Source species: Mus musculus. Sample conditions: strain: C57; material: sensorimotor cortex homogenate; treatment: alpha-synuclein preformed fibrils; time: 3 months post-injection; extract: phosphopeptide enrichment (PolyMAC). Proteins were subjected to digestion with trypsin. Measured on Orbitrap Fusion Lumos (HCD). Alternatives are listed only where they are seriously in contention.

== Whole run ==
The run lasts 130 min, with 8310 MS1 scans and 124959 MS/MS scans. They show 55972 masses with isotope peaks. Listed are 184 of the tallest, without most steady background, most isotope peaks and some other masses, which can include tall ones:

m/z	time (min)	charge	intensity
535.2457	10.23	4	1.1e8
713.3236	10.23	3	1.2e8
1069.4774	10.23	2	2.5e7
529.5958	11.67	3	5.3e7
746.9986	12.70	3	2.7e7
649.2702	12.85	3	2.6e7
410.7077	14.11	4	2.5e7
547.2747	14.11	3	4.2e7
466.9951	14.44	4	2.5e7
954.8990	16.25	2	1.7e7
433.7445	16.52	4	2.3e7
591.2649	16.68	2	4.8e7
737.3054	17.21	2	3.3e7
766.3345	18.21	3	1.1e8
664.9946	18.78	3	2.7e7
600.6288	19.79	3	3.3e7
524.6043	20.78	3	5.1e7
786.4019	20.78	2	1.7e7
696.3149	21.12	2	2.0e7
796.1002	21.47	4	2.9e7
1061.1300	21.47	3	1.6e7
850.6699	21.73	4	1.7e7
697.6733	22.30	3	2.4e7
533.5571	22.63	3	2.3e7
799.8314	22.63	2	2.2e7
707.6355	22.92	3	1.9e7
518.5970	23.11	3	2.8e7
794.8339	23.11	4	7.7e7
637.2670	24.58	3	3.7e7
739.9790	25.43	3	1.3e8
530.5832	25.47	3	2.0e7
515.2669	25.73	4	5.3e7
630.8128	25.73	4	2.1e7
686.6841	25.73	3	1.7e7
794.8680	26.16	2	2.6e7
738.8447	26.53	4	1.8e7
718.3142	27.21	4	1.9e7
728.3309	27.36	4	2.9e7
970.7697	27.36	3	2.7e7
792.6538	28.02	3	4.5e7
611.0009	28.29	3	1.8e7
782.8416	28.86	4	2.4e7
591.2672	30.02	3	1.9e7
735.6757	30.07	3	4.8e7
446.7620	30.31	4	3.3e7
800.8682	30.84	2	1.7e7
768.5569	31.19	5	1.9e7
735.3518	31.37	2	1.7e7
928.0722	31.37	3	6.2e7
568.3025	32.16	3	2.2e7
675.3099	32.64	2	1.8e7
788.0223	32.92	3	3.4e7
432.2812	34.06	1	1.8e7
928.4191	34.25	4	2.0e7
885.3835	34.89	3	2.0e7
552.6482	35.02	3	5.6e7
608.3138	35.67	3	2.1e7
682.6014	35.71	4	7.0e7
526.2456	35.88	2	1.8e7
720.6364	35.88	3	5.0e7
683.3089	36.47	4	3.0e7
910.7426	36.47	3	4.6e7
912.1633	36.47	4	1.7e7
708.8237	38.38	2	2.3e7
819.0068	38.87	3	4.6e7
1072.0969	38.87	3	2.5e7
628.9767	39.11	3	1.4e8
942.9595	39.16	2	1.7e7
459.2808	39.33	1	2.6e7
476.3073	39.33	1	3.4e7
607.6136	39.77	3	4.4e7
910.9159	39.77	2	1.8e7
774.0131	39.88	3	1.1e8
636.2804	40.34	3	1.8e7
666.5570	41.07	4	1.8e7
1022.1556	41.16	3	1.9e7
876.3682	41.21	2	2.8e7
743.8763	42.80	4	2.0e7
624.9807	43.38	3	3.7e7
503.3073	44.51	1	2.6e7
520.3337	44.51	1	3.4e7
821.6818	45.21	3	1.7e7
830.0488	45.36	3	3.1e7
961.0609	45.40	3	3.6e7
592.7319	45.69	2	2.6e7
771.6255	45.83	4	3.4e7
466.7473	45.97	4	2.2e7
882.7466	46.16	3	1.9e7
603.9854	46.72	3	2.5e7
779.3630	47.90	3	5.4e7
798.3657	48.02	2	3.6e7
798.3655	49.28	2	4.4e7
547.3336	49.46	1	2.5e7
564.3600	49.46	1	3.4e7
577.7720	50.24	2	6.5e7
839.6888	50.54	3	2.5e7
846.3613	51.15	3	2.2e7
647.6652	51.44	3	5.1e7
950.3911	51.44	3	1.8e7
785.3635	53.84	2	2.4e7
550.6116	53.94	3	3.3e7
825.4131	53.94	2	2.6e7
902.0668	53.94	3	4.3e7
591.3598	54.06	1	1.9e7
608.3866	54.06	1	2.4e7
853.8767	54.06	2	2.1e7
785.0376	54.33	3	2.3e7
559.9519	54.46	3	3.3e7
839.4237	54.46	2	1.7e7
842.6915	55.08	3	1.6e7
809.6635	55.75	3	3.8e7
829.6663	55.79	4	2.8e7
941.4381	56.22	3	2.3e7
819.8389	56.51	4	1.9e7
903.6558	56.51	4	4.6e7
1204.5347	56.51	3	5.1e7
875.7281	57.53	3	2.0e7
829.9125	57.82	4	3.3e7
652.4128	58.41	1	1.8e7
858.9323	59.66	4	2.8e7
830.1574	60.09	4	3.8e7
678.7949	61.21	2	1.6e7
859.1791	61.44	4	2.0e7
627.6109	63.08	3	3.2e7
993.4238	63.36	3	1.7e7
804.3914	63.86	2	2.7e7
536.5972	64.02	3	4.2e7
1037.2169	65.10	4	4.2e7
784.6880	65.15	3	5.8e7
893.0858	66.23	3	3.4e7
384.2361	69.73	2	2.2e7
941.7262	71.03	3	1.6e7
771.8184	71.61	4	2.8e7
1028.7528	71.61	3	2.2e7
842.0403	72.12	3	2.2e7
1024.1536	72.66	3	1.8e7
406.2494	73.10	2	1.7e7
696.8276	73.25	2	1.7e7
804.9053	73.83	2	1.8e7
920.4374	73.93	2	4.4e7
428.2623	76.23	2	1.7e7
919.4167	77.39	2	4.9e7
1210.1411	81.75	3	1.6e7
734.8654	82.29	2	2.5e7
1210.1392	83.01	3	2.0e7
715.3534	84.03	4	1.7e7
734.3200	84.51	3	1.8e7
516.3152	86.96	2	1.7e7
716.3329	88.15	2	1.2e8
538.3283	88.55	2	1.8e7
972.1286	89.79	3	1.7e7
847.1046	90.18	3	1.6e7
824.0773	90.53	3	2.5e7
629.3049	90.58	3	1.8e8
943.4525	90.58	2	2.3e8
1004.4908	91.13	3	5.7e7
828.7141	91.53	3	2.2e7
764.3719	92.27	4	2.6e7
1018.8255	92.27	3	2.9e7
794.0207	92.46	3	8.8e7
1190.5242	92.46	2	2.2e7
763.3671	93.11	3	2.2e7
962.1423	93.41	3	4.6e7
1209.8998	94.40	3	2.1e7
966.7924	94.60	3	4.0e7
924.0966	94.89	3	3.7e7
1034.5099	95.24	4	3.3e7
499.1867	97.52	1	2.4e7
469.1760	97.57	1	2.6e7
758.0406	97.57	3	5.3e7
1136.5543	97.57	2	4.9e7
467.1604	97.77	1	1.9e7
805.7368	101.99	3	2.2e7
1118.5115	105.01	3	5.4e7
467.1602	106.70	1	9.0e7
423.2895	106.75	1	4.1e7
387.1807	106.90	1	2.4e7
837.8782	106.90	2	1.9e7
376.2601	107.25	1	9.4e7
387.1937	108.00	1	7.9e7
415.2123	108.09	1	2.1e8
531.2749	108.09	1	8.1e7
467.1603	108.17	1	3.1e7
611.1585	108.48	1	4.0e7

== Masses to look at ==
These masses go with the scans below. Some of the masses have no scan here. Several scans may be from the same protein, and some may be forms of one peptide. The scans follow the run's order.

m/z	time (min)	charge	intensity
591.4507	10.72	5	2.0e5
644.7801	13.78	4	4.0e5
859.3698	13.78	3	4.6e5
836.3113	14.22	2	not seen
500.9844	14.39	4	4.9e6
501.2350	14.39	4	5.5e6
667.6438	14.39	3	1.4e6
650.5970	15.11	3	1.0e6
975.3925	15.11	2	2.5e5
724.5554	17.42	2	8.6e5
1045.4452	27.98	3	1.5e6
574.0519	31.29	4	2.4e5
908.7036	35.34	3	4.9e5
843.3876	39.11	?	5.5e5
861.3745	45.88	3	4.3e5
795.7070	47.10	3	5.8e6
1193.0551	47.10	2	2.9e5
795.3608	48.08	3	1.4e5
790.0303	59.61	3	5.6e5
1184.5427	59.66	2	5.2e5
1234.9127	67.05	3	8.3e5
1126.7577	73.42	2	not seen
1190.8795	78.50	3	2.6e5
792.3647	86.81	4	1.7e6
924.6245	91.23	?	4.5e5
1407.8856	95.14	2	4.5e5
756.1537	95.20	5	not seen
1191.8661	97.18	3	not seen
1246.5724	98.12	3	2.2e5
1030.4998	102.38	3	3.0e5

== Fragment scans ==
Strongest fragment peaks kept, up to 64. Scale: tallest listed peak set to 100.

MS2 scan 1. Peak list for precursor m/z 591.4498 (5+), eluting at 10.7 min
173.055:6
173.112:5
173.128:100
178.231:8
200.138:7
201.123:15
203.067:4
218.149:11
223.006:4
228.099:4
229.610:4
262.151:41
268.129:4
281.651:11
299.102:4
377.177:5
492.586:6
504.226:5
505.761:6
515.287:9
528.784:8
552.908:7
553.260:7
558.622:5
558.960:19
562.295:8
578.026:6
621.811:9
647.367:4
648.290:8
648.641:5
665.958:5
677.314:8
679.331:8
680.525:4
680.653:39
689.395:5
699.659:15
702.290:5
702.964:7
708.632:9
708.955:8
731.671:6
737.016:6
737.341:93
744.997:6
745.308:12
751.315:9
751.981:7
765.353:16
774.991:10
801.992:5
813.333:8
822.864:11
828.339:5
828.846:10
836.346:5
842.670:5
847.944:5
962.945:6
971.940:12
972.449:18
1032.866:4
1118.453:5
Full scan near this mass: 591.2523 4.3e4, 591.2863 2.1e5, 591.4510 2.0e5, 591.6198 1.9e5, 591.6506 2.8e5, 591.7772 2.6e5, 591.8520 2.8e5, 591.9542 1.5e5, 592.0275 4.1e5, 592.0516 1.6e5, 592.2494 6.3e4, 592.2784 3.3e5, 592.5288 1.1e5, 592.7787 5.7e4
Rank 1: SLNGGSDAQESNHPQHN[Deamidated]GDSNEDGKDSR
Assignment confidence: 70%
Alternatives: SLN[Deamidated]GGSDAQESNHPQHNGDSNEDGKDSR - 10%
Protein: PC4 and SFRS1-interacting protein (Psip1, Q99JF8), if the peptide is right
Peak identities, taking the likeliest candidate: y2 = 262.15 | y3 = 377.18 | y5 = 562.30 | y5^2 = 281.65 | y6 = 677.31 | y9^2 = 504.23 | y15^2 = 828.85 | y15^3 = 552.91 | y19^3 = 708.63 | y20^3 = 751.32 | y21^3 = 774.99 | y22^3 = 813.33 | b2 = 201.12 | a2 = 173.13

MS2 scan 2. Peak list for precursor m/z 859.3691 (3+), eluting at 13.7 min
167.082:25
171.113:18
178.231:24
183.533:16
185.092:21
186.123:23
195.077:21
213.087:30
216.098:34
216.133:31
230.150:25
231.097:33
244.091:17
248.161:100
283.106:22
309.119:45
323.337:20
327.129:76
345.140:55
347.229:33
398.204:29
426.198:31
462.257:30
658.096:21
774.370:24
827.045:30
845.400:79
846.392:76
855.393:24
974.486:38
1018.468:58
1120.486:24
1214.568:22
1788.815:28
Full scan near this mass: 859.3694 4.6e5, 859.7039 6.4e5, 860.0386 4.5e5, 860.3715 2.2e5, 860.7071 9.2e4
Rank 1: ETNVSKEDTDQEEKAS[Phospho]NEDVTK
Assignment confidence: 90%
Protein: PC4 and SFRS1-interacting protein (Psip1, Q99JF8)
Peak identities: y2 = 248.16 | y3 = 347.23 | y4 = 462.26 | b2 = 231.10 | b3 = 345.14 | y2-H2O = 230.15 | y7-H3PO4 = 774.37 | y8-H3PO4 = 845.40 | b2-H2O = 213.09 | b3-H2O = 327.13 | b4-H2O = 426.20 | internal TN = 216.10 | internal SK = 216.13 | internal DQ = 244.09

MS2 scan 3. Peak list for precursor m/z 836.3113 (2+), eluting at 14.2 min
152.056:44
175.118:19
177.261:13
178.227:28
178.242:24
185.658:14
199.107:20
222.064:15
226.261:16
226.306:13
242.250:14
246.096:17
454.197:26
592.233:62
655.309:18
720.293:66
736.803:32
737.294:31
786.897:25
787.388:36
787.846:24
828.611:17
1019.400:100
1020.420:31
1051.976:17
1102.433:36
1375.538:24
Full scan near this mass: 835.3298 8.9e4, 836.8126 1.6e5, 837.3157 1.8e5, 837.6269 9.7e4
Rank 1: TPGTDT[Phospho]PSDQPC[Carbamidomethyl]C[Carbamidomethyl]R
Assignment confidence: 95%
Protein: SH3-domain GRB2-like 3 (Sh3gl3, A0A0R4J0B8)
Peak identities: y1 = 175.12 | y4 = 592.23 | y5 = 720.29 | y8 = 1019.40 | b2 = 199.11 | y9-H3PO4 = 1102.43 | y12-H3PO4 = 1375.54 | y13-H3PO4^2 = 736.80 | b5-H2O = 454.20

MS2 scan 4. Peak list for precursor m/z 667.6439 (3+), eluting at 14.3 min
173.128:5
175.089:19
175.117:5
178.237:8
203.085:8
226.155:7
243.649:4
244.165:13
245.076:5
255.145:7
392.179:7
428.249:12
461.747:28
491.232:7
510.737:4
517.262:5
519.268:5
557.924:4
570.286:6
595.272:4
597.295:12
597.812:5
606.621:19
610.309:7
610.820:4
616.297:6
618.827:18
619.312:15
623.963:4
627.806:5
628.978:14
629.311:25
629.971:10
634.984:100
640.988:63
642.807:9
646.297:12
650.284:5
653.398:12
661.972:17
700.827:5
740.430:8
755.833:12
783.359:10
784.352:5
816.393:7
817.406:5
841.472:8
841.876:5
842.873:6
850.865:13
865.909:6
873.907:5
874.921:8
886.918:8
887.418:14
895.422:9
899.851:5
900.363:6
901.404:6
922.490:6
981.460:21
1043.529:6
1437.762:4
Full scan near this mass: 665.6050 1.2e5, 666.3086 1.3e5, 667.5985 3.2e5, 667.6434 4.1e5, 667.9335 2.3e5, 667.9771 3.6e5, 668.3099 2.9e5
Rank 1: ISENPRRS[Phospho]PTHEMNPR
Assignment confidence: 85%
Alternatives: IS[Phospho]ENPRRSPTHEMNPR - 5%
Protein: Opalin (Opalin, Q7M750)
Peak identities, taking the likeliest candidate: y1 = 175.12 | y4 = 517.26 | y5 = 646.30 | y6 = 783.36 | y6^2 = 392.18 | y8 = 981.46 | y8^2 = 491.23 | y13^3 = 557.92 | b8^2 = 510.74 | y2-NH3 = 255.15 | y15-H3PO4^2 = 895.42 | b8-H3PO4 = 922.49 | b8-H3PO4^2 = 461.75 | b14-H3PO4^2 = 816.39 | a2 = 173.13 | prec-H3PO4^3 = 634.98 | prec-NH3^3 = 661.97

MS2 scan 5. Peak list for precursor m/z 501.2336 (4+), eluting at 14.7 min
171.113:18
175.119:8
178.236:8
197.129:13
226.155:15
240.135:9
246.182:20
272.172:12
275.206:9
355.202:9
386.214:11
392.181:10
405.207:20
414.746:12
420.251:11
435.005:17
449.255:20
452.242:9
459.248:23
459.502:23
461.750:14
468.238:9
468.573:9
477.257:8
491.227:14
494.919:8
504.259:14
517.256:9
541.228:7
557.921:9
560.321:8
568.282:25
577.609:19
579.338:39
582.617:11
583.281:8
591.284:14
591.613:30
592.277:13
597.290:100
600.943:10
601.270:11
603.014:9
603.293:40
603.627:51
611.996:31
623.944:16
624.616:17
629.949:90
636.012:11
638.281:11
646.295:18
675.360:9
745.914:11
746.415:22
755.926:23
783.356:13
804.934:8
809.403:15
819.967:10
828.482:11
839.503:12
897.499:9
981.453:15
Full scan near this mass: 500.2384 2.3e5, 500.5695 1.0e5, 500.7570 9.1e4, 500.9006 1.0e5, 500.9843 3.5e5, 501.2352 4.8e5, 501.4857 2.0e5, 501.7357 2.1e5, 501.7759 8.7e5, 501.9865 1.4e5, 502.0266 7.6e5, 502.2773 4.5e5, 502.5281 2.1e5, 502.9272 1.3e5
Rank 1: ISENPRRS[Phospho]PTHEMNPR selected as M+1
Assignment confidence: 70%
Alternatives: IS[Phospho]ENPRRSPTHEMNPR selected as M+1 - 25%
Protein: Opalin (Opalin, Q7M750)
Peak identities, taking the likeliest candidate: y1 = 175.12 | y2 = 272.17 | y3 = 386.21 | y4 = 517.26 | y5 = 646.30 | y6 = 783.36 | y6^2 = 392.18 | y8 = 981.45 | y8^2 = 491.23 | y13^3 = 557.92 | y14^3 = 600.94 | y15^3 = 629.95 | b8-H3PO4^2 = 461.75 | b10-NH3^2 = 601.27

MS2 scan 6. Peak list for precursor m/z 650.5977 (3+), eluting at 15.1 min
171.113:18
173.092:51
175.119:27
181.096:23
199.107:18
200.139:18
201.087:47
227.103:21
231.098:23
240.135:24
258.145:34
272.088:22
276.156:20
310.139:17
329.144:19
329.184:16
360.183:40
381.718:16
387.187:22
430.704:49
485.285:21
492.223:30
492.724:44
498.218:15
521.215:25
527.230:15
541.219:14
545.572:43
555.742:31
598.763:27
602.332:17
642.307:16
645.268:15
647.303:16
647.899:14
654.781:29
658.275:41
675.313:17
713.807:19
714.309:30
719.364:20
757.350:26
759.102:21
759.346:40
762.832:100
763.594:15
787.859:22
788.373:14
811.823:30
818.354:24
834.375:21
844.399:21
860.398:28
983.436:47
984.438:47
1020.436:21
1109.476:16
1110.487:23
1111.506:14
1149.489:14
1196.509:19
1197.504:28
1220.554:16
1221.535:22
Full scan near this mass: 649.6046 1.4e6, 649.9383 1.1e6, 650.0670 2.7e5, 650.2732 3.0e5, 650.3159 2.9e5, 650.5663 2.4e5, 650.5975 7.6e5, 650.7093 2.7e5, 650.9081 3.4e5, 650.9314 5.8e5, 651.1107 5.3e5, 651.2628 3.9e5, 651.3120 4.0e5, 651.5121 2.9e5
Rank 1: AEQPTESGS[Phospho]PEVHC[Carbamidomethyl]GER
Assignment confidence: 90%
Alternatives: AEQPTES[Phospho]GSPEVHC[Carbamidomethyl]GER - 5%
Protein: Tyrosine-protein kinase receptor TYRO3 (Tyro3, P55144)
Peak identities, taking the likeliest candidate: y1 = 175.12 | y3^2 = 181.10 | y4 = 521.22 | y5 = 658.28 | y6 = 757.35 | y8 = 983.44 | y8^2 = 492.22 | y14^3 = 541.22 | b2 = 201.09 | b3 = 329.14 | y10-H3PO4 = 1109.48 | y11-H3PO4 = 1196.51 | y11-H3PO4^2 = 598.76 | y13-H3PO4^2 = 713.81 | a2 = 173.09 | y13-H3PO4^2 iso1 = 714.31 | y8 iso1 = 984.44 | y11-H3PO4 iso1 = 1197.50

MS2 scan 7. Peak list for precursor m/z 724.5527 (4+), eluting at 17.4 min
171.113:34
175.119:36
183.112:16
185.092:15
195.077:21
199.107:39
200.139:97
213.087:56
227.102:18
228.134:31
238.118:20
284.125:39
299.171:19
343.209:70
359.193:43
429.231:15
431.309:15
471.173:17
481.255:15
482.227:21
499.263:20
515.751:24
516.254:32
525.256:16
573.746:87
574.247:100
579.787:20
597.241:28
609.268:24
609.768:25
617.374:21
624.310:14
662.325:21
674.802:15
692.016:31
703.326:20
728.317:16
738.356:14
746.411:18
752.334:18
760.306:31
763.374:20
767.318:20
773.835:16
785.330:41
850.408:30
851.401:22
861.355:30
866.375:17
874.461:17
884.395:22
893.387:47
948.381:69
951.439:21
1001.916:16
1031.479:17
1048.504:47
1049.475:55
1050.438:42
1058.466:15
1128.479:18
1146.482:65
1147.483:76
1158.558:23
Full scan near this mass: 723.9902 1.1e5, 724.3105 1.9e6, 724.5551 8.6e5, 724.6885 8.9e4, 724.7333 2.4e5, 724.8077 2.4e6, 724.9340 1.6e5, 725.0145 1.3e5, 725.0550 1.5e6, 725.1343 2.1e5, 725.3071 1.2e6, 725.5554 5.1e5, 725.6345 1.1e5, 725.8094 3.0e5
Rank 1: NLAKPGVTS[Phospho]TSDS[Phospho]EDEDDQEGEKKR
Assignment confidence: 30%
Alternatives: NLAKPGVT[Phospho]STSDS[Phospho]EDEDDQEGEKKR - 25%; NLAKPGVTSTS[Phospho]DS[Phospho]EDEDDQEGEKKR - 10%; NLAKPGVTST[Phospho]SDS[Phospho]EDEDDQEGEKKR - 10%
Protein: PC4 and SFRS1-interacting protein (Psip1, Q99JF8), if the peptide is right
Peak identities, taking the likeliest candidate: y1 = 175.12 | y3 = 431.31 | y5 = 617.37 | y6 = 746.41 | y11^2 = 674.80 | b2 = 228.13 | b3 = 299.17 | b10^2 = 525.26 | y7-NH3^2 = 429.23 | y13-H3PO4^2 = 773.84 | b10-H2O^2 = 516.25 | a2 = 200.14

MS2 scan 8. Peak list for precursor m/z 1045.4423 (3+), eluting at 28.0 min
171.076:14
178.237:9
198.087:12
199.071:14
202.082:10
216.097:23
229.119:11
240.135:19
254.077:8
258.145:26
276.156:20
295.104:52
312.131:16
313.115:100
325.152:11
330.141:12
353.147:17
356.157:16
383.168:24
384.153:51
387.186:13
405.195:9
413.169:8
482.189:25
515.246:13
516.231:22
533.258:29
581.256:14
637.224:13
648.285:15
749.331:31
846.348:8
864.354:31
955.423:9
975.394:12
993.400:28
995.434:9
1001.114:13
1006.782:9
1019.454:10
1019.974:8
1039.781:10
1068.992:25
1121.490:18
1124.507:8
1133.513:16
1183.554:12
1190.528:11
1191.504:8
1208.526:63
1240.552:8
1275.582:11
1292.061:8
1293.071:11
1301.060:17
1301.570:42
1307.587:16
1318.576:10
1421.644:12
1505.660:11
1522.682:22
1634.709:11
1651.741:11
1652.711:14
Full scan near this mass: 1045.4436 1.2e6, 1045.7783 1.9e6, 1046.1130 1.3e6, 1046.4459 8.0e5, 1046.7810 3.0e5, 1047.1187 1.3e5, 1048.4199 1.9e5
Rank 1: QSNASS[Phospho]DVEVEEKETNVSKEDTDQEEK
Assignment confidence: 75%
Alternatives: QSNAS[Phospho]SDVEVEEKETNVSKEDTDQEEK - 20%
Protein: PC4 and SFRS1-interacting protein (Psip1, Q99JF8)
Peak identities, taking the likeliest candidate: y2 = 276.16 | y3 = 405.20 | y4 = 533.26 | y5 = 648.29 | y6 = 749.33 | y7 = 864.35 | y8 = 993.40 | y9 = 1121.49 | y10 = 1208.53 | y11 = 1307.59 | y12 = 1421.64 | y13 = 1522.68 | y14 = 1651.74 | y17^2 = 1019.45 | y18^2 = 1068.99 | y19^2 = 1133.51 | y21^2 = 1240.55 | b2 = 216.10 | b3 = 330.14 | y2-H2O = 258.15 | y3-H2O = 387.19 | y4-H2O = 515.25 | y4-NH3 = 516.23 | y7-H2O = 846.35 | y8-H2O = 975.39 | y10-H2O = 1190.53 | y10-NH3 = 1191.50 | y13-NH3 = 1505.66 | y14-NH3 = 1634.71 | y19-H2O^2 = 1124.51 | y23-H3PO4^2 = 1318.58 | b2-H2O = 198.09 | b2-NH3 = 199.07 | b3-H2O = 312.13 | b3-NH3 = 313.12 | b4-H2O = 383.17 | b4-NH3 = 384.15 | prec-NH3^3 = 1039.78 | internal SN = 202.08 | internal VE = 229.12

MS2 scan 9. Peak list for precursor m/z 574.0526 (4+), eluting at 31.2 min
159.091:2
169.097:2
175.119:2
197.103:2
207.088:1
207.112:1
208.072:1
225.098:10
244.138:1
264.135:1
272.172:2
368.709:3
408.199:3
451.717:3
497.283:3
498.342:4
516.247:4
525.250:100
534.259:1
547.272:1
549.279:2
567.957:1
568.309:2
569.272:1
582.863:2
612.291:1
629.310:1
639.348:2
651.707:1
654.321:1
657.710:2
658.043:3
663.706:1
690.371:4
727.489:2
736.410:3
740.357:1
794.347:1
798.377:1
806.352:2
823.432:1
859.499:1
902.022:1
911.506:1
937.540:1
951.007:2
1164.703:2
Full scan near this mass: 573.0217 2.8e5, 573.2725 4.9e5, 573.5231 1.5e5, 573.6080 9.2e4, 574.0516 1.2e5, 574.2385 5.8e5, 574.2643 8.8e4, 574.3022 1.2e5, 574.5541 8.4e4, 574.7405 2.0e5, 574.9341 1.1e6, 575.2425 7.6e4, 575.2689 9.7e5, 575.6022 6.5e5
Rank 1: SHPASASAPRS[Phospho]PPAATTKPLLR
Assignment confidence: 60%
Alternatives: SHPASAS[Phospho]APRSPPAATTKPLLR - 15%; SHPAS[Phospho]ASAPRSPPAATTKPLLR - 15%
Protein: Membrane progesterone receptor epsilon (Paqr9, Q6TCG2)
Peak identities, taking the likeliest candidate: y1 = 175.12 | y4 = 498.34 | y6 = 727.49 | y11 = 1164.70 | y11^2 = 582.86 | y18^2 = 951.01 | y20^3 = 690.37 | b2 = 225.10 | y18-H3PO4^2 = 902.02 | y19-H3PO4^2 = 937.54 | b2-H2O = 207.09 | b11-H3PO4^2 = 516.25 | a2 = 197.10

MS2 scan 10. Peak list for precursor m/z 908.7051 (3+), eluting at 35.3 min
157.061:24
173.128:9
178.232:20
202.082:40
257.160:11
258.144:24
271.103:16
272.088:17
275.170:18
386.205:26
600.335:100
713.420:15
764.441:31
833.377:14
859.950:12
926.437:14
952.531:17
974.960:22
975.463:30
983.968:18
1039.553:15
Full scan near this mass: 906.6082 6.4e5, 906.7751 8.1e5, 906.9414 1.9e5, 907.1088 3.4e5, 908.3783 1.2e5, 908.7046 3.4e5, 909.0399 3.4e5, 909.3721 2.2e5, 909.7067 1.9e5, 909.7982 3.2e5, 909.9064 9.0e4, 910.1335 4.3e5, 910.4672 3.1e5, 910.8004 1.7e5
Rank 1: no peptide assigned

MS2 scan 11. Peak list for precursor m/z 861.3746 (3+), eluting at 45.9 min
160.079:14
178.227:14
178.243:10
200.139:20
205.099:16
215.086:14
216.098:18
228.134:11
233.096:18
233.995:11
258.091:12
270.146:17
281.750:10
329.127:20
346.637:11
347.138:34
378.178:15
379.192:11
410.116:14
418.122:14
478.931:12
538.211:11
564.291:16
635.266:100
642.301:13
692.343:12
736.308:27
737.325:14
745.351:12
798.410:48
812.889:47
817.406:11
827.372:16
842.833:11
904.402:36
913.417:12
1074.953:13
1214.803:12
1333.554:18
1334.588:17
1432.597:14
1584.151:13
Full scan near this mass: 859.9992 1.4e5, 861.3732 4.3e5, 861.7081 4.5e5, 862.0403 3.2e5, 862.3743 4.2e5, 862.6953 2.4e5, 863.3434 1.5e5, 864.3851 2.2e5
Rank 1: MTNLQAAQGHVSC[Carbamidomethyl]LS[Phospho]PATPC[Carbamidomethyl]C[Carbamidomethyl]AK
Assignment confidence: 85%
Alternatives: MTNLQAAQGHVS[Phospho]C[Carbamidomethyl]LSPATPC[Carbamidomethyl]C[Carbamidomethyl]AK - 5%
Protein: Adhesion G protein-coupled receptor A1 (Adgra1, Q8C4G9)
Peak identities, taking the likeliest candidate: y3 = 378.18 | y4 = 538.21 | y5 = 635.27 | y6 = 736.31 | y8 = 904.40 | b2 = 233.10 | b3 = 347.14 | y2-H2O = 200.14 | y12-H3PO4 = 1333.55 | y17-H3PO4^2 = 913.42 | b2-H2O = 215.09 | b3-H2O = 329.13 | b6-NH3 = 642.30 | a2 = 205.10 | internal TN = 216.10 | internal NL = 228.13 | internal PC[Carbamidomethyl] = 258.09 | internal PAT = 270.15 | internal PC[Carbamidomethyl]C[Carbamidomethyl] = 418.12

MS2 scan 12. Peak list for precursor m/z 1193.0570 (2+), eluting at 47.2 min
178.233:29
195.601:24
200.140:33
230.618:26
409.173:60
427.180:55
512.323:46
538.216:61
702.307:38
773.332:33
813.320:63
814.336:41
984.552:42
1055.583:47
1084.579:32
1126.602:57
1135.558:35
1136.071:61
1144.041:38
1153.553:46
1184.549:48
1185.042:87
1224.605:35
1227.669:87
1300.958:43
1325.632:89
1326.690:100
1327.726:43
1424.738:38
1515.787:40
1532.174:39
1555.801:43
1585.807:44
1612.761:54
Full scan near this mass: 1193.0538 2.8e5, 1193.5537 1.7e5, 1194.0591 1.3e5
Rank 1: QVDTEEAGMVTAATASNVKAS[Phospho]PK
Assignment confidence: 90%
Protein: PC4 and SFRS1-interacting protein (Psip1, Q99JF8)
Peak identities: y11 = 1153.55 | y12 = 1224.61 | y13 = 1325.63 | y14 = 1424.74 | y16 = 1612.76 | b6 = 702.31 | b7 = 773.33 | y5-H3PO4 = 512.32 | y10-H3PO4 = 984.55 | y11-H3PO4 = 1055.58 | y11-H2O = 1135.56 | y12-H3PO4 = 1126.60 | y13-H3PO4 = 1227.67 | y17-H3PO4 = 1585.81 | b4-NH3 = 427.18 | b8-NH3 = 813.32 | a2 = 200.14 | prec-NH3^2 = 1184.55 | prec-NH3^2 iso1 = 1185.04

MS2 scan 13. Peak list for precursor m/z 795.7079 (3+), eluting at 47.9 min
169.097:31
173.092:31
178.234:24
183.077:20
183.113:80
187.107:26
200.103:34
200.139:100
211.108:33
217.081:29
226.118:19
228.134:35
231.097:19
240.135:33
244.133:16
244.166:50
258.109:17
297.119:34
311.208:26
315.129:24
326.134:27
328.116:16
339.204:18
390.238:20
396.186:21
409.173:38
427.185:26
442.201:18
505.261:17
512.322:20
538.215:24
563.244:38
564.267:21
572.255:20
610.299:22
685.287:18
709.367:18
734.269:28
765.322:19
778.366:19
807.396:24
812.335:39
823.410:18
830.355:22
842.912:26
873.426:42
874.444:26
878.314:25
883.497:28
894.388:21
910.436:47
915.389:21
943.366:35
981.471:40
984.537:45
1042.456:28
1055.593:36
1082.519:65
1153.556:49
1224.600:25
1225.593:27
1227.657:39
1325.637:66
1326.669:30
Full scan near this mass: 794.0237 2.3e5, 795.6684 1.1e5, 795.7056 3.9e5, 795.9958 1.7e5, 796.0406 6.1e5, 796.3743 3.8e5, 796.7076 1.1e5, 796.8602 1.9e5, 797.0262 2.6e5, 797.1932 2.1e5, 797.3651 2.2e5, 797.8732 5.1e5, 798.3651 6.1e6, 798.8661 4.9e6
The same neutral mass as scan 12, in a different charge state. The peaks in common include scan 12's y11, y12 and y13.
Rank 1: QVDTEEAGMVTAATASNVKAS[Phospho]PK
Assignment confidence: 99%
Protein: PC4 and SFRS1-interacting protein (Psip1, Q99JF8)
Peak identities: y2 = 244.17 | y5 = 610.30 | y6 = 709.37 | y7 = 823.41 | y8 = 910.44 | y9 = 981.47 | y10 = 1082.52 | y11 = 1153.56 | y12 = 1224.60 | y13 = 1325.64 | b2 = 228.13 | b8 = 830.36 | y5-H3PO4 = 512.32 | y9-H3PO4 = 883.50 | y10-H3PO4 = 984.54 | y11-H3PO4 = 1055.59 | y13-H3PO4 = 1227.66 | b2-NH3 = 211.11 | b3-NH3 = 326.13 | b4-NH3 = 427.19 | b8-H2O = 812.34 | b9-H2O = 943.37 | b10-H2O = 1042.46 | a2 = 200.14 | internal TA = 173.09 | internal DT = 217.08 | internal TE = 231.10 | internal EAG = 258.11 | y12 iso1 = 1225.59

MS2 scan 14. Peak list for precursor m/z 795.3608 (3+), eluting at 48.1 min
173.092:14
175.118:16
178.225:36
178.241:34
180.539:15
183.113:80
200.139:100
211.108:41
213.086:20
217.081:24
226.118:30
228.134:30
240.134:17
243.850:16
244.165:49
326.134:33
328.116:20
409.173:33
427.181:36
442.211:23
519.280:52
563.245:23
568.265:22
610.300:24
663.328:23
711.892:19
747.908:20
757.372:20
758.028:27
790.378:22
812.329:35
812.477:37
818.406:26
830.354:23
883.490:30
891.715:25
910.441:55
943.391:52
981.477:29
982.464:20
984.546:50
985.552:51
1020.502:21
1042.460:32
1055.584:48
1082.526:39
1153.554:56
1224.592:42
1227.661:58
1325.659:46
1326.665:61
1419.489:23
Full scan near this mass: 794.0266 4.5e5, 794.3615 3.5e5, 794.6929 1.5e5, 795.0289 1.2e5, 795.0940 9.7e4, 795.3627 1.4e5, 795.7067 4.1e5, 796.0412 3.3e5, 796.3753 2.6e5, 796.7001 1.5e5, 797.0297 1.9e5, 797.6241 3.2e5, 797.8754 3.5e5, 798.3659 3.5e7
Relative to scan 13, the neutral mass is about 1.04 Da lighter. Shared peaks include scan 13's y2, y5, y8, y9, y10, y11 and y12.
Rank 1: [Gln->pyro-Glu]-QVDTEEAGM[Oxidation]VTAATASNVKAS[Phospho]PK
Assignment confidence: 98%
Protein: PC4 and SFRS1-interacting protein (Psip1, Q99JF8)
Peak identities: y2 = 244.17 | y5 = 610.30 | y8 = 910.44 | y9 = 981.48 | y10 = 1082.53 | y11 = 1153.55 | y12 = 1224.59 | y13^2 = 663.33 | b2 = 211.11 | b3 = 326.13 | b4 = 427.18 | y10-H3PO4 = 984.55 | y11-H3PO4 = 1055.58 | y13-H3PO4 = 1227.66 | b4-H2O = 409.17 | a2 = 183.11 | internal TA = 173.09 | internal KA = 200.14 | internal DT = 217.08 | y10-H3PO4 iso1 = 985.55

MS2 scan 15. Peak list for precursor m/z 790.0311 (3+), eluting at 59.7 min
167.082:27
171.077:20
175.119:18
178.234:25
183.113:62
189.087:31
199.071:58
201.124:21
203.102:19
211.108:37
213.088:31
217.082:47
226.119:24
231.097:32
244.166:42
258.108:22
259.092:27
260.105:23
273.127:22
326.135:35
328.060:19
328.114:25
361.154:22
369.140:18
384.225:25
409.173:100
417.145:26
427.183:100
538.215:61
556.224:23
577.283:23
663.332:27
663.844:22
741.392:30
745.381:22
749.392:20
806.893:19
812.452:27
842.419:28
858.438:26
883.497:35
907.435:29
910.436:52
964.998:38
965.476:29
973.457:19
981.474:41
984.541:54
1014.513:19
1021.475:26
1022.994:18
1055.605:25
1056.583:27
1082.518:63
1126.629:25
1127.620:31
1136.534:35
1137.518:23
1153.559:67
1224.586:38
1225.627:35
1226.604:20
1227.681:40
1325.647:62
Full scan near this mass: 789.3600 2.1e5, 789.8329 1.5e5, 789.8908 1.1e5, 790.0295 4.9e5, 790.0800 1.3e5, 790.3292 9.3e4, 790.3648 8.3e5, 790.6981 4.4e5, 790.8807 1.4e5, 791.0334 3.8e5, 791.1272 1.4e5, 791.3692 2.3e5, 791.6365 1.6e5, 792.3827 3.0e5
Relative to scan 14, the neutral mass is about 15.99 Da lighter. Shared peaks include scan 14's b4, y2, y8, y9, y10, y11, y12 and y13^2.
Rank 1: [Gln->pyro-Glu]-QVDTEEAGMVTAATASNVKAS[Phospho]PK
Assignment confidence: 99%
Protein: PC4 and SFRS1-interacting protein (Psip1, Q99JF8)
Peak identities: y2 = 244.17 | y8 = 910.44 | y9 = 981.47 | y10 = 1082.52 | y11 = 1153.56 | y11^2 = 577.28 | y12 = 1224.59 | y13 = 1325.65 | y13^2 = 663.33 | y16^2 = 806.89 | y17^2 = 842.42 | b2 = 211.11 | b3 = 326.14 | b4 = 427.18 | b5 = 556.22 | y4-H3PO4 = 384.23 | y8-H3PO4 = 812.45 | y9-H3PO4 = 883.50 | y10-H3PO4 = 984.54 | y11-NH3 = 1136.53 | y12-H3PO4 = 1126.63 | y13-H3PO4 = 1227.68 | b4-H2O = 409.17 | b5-H2O = 538.22 | a2 = 183.11 | internal DT-CO = 189.09 | internal DT-H2O = 199.07 | internal VT = 201.12 | internal TE-CO = 203.10 | internal TE-H2O = 213.09 | internal DT = 217.08 | internal TE = 231.10 | internal EAG = 258.11 | internal EE = 259.09 | internal AGM = 260.11

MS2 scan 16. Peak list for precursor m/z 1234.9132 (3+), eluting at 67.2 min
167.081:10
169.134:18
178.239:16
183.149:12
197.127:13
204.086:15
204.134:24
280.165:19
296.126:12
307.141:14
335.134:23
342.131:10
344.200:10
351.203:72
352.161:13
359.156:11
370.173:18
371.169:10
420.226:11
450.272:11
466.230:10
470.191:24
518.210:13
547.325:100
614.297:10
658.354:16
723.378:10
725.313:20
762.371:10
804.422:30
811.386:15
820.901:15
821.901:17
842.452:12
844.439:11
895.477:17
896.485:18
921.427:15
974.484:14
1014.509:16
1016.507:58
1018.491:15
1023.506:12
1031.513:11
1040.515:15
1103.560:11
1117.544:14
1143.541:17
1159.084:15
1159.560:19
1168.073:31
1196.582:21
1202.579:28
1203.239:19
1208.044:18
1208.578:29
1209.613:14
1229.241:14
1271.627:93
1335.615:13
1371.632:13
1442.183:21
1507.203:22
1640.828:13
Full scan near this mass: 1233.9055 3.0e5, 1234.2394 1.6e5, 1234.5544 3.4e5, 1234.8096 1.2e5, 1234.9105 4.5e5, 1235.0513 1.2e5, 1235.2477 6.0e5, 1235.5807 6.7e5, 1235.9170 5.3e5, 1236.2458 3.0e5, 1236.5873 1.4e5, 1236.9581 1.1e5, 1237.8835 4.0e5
Rank 1: EGS[Phospho]PLKEESLAREDSPLGSPGSQPGTPDEQPVFGK
Assignment confidence: 75%
Alternatives: EGSPLKEES[Phospho]LAREDSPLGSPGSQPGTPDEQPVFGK - 10%
Protein: Ermin (Ermn, Q5EBJ4)
Peak identities, taking the likeliest candidate: y2 = 204.13 | y3 = 351.20 | y4 = 450.27 | y5 = 547.33 | y7 = 804.42 | y9 = 1016.51 | y10 = 1117.54 | y12 = 1271.63 | y16^2 = 820.90 | y6-NH3 = 658.35 | b5-H3PO4 = 466.23 | b14-H3PO4^2 = 762.37 | b20-H3PO4^2 = 1031.51 | b23-NH3^2 = 1208.04 | prec-NH3^3 = 1229.24 | internal PV-CO = 169.13 | internal PV = 197.13 | internal PDE = 342.13 | internal PVF = 344.20 | internal PGSQ = 370.17 | internal PDEQ = 470.19

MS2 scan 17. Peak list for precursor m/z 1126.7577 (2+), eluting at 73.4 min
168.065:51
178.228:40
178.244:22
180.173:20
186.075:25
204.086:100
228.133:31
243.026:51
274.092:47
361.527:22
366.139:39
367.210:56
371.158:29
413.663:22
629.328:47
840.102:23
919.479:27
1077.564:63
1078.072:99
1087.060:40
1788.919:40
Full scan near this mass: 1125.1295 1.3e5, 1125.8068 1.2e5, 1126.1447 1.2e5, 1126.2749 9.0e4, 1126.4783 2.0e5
Rank 1: not identified

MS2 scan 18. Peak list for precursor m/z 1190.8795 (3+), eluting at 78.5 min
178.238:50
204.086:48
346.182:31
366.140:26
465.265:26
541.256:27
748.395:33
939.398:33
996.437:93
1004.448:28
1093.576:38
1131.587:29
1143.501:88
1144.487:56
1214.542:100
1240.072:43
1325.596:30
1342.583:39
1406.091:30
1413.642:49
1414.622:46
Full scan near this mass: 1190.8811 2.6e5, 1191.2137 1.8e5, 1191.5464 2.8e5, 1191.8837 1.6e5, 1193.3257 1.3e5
Rank 1: SLAPESVQTT[Phospho]PPAPSAQQTWAQAFGGSQGSSSSSR
Assignment confidence: 20%
Alternatives: S[Phospho]LAPESVQTTPPAPSAQQTWAQAFGGSQGSSSSSR - 15%; SLAPES[Phospho]VQTTPPAPSAQQTWAQAFGGSQGSSSSSR - 10%; SLAPESVQT[Phospho]TPPAPSAQQTWAQAFGGSQGSSSSSR - 5%
Protein: MKIAA4127 protein (Bltp3a, Q570Z6), if the peptide is right
Peak identities, taking the likeliest candidate: y10 = 939.40 | y11 = 996.44 | y12 = 1143.50 | y13 = 1214.54 | y14 = 1342.58 | y15 = 1413.64 | y14-NH3 = 1325.60

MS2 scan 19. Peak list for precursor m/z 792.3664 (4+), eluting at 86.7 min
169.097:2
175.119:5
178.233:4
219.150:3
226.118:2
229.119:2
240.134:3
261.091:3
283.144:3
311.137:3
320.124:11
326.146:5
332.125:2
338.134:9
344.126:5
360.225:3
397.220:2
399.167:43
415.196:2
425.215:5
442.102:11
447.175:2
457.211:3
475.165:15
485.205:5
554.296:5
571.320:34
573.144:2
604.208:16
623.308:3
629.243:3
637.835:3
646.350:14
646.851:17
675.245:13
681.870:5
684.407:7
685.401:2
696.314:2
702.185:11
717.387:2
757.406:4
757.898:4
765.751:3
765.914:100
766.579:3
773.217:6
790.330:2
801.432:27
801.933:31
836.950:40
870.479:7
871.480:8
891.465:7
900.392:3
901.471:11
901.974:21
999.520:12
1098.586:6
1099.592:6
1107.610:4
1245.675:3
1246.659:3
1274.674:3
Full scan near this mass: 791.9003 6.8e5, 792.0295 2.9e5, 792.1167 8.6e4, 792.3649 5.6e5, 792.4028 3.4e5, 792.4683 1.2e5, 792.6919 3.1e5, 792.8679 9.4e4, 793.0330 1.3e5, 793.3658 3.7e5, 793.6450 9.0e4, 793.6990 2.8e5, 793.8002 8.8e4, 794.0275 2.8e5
Rank 1: EVDEQM[Oxidation]LS[Phospho]VQSKNSSYFVEWIPNNVK
Assignment confidence: 25%
Alternatives: EVDEQM[Oxidation]LSVQSKNSSY[Phospho]FVEWIPNNVK - 20%; EVDEQM[Oxidation]LSVQS[Phospho]KNSSYFVEWIPNNVK - 15%; EVDEQM[Oxidation]LSVQSKNS[Phospho]SYFVEWIPNNVK - 15%
Protein: Tubulin beta-4A chain (Tubb4a, Q9D6F9), if the peptide is right
Peak identities, taking the likeliest candidate: y3 = 360.23 | y5 = 571.32 | y6 = 684.41 | y7 = 870.48 | y8 = 999.52 | y9 = 1098.59 | y10 = 1245.68 | b2 = 229.12 | y5-NH3 = 554.30 | y9 iso1 = 1099.59

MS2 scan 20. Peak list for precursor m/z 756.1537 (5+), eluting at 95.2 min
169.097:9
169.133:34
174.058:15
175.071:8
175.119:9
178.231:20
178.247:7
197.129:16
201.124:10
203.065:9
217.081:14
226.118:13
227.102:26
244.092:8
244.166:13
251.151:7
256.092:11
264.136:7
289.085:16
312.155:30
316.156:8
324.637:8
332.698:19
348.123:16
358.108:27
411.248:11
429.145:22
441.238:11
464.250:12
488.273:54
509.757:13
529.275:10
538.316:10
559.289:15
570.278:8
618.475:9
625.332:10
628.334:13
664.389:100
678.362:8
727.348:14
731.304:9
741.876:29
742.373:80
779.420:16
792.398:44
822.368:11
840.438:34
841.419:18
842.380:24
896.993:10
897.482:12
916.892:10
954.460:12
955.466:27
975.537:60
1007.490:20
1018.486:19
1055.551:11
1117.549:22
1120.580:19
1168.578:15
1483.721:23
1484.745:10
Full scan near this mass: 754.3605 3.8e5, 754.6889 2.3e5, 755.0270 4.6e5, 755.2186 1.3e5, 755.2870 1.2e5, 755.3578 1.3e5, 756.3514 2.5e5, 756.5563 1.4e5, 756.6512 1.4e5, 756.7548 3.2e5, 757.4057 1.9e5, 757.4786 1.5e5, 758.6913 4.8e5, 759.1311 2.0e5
Rank 1: [Acetyl]-MDS[Phospho]ASQDINLNSPNKGVLSDFMTDVPVDPGVVHR
Assignment confidence: 35%
Alternatives: [Acetyl]-MDSASQDINLNS[Phospho]PNKGVLSDFMTDVPVDPGVVHR - 35%; [Acetyl]-MDSASQDINLNSPNKGVLS[Phospho]DFMTDVPVDPGVVHR - 5%
Protein: Tumor protein D52-like 2 (Tpd52l2, A2AUD5), if the peptide is right
Peak identities, taking the likeliest candidate: y1 = 175.12 | y3 = 411.25 | y6 = 664.39 | y6^2 = 332.70 | y7 = 779.42 | y9 = 975.54 | y9^2 = 488.27 | b1 = 174.06 | b2 = 289.09 | b3-H3PO4 = 358.11 | b4-H3PO4 = 429.15 | internal DVP = 312.16 | internal MTD = 348.12

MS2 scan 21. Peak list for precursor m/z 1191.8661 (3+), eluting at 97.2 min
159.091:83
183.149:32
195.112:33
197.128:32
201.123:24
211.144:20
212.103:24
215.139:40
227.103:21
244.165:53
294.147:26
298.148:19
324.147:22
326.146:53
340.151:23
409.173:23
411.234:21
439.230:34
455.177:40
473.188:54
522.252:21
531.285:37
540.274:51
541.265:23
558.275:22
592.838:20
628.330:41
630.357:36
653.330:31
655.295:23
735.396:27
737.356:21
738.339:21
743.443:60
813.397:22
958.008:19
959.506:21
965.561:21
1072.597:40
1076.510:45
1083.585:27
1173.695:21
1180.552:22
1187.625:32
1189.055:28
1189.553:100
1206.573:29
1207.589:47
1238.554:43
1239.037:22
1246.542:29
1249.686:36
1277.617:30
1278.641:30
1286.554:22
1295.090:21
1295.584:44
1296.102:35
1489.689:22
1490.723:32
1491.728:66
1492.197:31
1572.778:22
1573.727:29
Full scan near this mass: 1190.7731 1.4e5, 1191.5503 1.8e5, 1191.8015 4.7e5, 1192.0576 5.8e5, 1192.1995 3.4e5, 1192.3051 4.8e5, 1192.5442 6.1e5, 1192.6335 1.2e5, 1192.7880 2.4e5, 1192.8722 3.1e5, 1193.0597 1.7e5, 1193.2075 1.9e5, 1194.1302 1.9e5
Rank 1: ELDDISLTPDPEPTHEDS[Phospho]WEDLTDLVEQVR
Assignment confidence: 65%
Alternatives: ELDDISLTPDPEPT[Phospho]HEDSWEDLTDLVEQVR - 25%
Protein: Isoform 3 of Protein RUFY3 (Rufy3, Q9D394-3)
Peak identities, taking the likeliest candidate: y4 = 531.29 | y5 = 630.36 | y6 = 743.44 | y8 = 959.51 | y9 = 1072.60 | y10 = 1187.63 | b4 = 473.19 | y20-H3PO4^2 = 1189.06 | y21-H2O^2 = 1286.55 | y22-H3PO4^2 = 1295.09 | b3-H2O = 340.15 | b4-H2O = 455.18 | b6-H2O = 655.30 | a2 = 215.14 | imm. W = 159.09 | y22-H3PO4^2 iso1 = 1295.58

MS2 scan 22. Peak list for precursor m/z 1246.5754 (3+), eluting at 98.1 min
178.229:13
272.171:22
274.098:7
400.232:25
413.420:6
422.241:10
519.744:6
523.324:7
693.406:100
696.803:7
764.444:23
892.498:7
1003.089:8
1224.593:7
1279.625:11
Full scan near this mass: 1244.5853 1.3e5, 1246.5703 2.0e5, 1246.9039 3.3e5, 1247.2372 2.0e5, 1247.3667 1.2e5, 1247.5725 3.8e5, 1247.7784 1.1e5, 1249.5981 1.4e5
Rank 1: VVNPLIGLLGEYGGDS[Phospho]DYEEEEEEEQAPPVQPR
Assignment confidence: 40%
Alternatives: VVNPLIGLLGEYGGDSDY[Phospho]EEEEEEEQAPPVQPR - 10%; VVNPLIGLLGEY[Phospho]GGDSDYEEEEEEEQAPPVQPR - 10%
Protein: RNA binding motif protein 6 (Rbm6, S4R1W5), if the peptide is right
Peak identities, taking the likeliest candidate: y2 = 272.17 | y3 = 400.23 | y6 = 693.41 | y7 = 764.44 | y8 = 892.50 | y11 = 1279.63 | b5 = 523.32 | internal PPVQ = 422.24

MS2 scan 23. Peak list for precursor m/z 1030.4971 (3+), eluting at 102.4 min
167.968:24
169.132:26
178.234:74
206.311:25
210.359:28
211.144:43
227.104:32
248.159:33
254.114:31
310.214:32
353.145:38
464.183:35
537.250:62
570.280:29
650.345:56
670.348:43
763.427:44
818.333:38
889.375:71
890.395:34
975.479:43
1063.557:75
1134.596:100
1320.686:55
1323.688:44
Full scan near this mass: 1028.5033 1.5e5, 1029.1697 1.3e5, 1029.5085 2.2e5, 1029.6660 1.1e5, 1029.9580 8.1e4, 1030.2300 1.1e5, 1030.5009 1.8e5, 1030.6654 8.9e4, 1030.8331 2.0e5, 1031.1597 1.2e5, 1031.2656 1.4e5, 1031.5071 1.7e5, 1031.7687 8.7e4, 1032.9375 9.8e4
Rank 1: S[Phospho]MSETGTAAAPGVSSELLSVAAQTLLSSDTK
Assignment confidence: 45%
Alternatives: SMS[Phospho]ETGTAAAPGVSSELLSVAAQTLLSSDTK - 20%; SMSET[Phospho]GTAAAPGVSSELLSVAAQTLLSSDTK - 15%; SMSETGT[Phospho]AAAPGVSSELLSVAAQTLLSSDTK - 10%
Protein: Protein capicua homolog (Cic, Q924A2)
Peak identities, taking the likeliest candidate: y2 = 248.16 | y5 = 537.25 | y10 = 1063.56 | y11 = 1134.60 | y13 = 1320.69 | b9-H3PO4 = 818.33 | b10-H3PO4 = 889.38

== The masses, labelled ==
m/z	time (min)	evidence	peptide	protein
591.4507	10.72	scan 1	SLNGGSDAQESNHPQHN[Deamidated]GDSNEDGKDSR (uncertain)	Psip1, if the peptide is right
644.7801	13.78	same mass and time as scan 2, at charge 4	ETNVSKEDTDQEEKAS[Phospho]NEDVTK	Psip1
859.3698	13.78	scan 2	ETNVSKEDTDQEEKAS[Phospho]NEDVTK	Psip1
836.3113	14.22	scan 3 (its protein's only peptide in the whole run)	TPGTDT[Phospho]PSDQPC[Carbamidomethyl]C[Carbamidomethyl]R	Sh3gl3 (rests on one peptide)
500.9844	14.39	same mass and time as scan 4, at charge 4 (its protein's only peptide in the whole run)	ISENPRRS[Phospho]PTHEMNPR (site uncertain)	Opalin (rests on one peptide)
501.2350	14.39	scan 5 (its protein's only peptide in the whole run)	ISENPRRS[Phospho]PTHEMNPR selected as M+1 (site uncertain)	Opalin (rests on one peptide)
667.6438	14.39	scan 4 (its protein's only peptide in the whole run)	ISENPRRS[Phospho]PTHEMNPR (site uncertain)	Opalin (rests on one peptide)
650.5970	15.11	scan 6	AEQPTESGS[Phospho]PEVHC[Carbamidomethyl]GER (site uncertain)	Tyro3
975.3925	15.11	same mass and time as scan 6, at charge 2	AEQPTESGS[Phospho]PEVHC[Carbamidomethyl]GER (site uncertain)	Tyro3
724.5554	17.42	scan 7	NLAKPGVTS[Phospho]TSDS[Phospho]EDEDDQEGEKKR (only a guess)	Psip1, if the peptide is right
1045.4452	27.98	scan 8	QSNASS[Phospho]DVEVEEKETNVSKEDTDQEEK (site uncertain)	Psip1
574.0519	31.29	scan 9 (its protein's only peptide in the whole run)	SHPASASAPRS[Phospho]PPAATTKPLLR (site uncertain)	Paqr9 (rests on one peptide)
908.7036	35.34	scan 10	unassigned	-
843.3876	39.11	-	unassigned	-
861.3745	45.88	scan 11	MTNLQAAQGHVSC[Carbamidomethyl]LS[Phospho]PATPC[Carbamidomethyl]C[Carbamidomethyl]AK (site uncertain)	Adgra1
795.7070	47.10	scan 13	QVDTEEAGMVTAATASNVKAS[Phospho]PK	Psip1
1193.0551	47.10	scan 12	QVDTEEAGMVTAATASNVKAS[Phospho]PK	Psip1
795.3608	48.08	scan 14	[Gln->pyro-Glu]-QVDTEEAGM[Oxidation]VTAATASNVKAS[Phospho]PK	Psip1
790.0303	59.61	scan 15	[Gln->pyro-Glu]-QVDTEEAGMVTAATASNVKAS[Phospho]PK	Psip1
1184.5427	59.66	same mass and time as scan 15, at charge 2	[Gln->pyro-Glu]-QVDTEEAGMVTAATASNVKAS[Phospho]PK	Psip1
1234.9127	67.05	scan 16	EGS[Phospho]PLKEESLAREDSPLGSPGSQPGTPDEQPVFGK (site uncertain)	Ermn
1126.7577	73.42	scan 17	unassigned	-
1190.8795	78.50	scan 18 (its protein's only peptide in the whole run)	SLAPESVQTT[Phospho]PPAPSAQQTWAQAFGGSQGSSSSSR (only a guess)	Bltp3a, if the peptide is right (rests on one peptide)
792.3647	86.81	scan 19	EVDEQM[Oxidation]LS[Phospho]VQSKNSSYFVEWIPNNVK (only a guess)	Tubb4a, if the peptide is right
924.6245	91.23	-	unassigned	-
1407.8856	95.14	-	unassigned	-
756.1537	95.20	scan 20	[Acetyl]-MDS[Phospho]ASQDINLNSPNKGVLSDFMTDVPVDPGVVHR (only a guess)	Tpd52l2, if the peptide is right
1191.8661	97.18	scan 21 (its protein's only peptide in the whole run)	ELDDISLTPDPEPTHEDS[Phospho]WEDLTDLVEQVR (site uncertain)	Rufy3 (rests on one peptide)
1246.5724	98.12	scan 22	VVNPLIGLLGEYGGDS[Phospho]DYEEEEEEEQAPPVQPR (only a guess)	Rbm6, if the peptide is right
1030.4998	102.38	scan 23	S[Phospho]MSETGTAAAPGVSSELLSVAAQTLLSSDTK (site uncertain)	Cic

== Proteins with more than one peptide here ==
- Scans 2, 8, 12, 13, 14 and 15: 3 peptides of PC4 and SFRS1-interacting protein (Psip1, Q99JF8). These scans cover residues 101-135 and 156-178 of its 528 residues. Scans 1 and 7 may belong here too.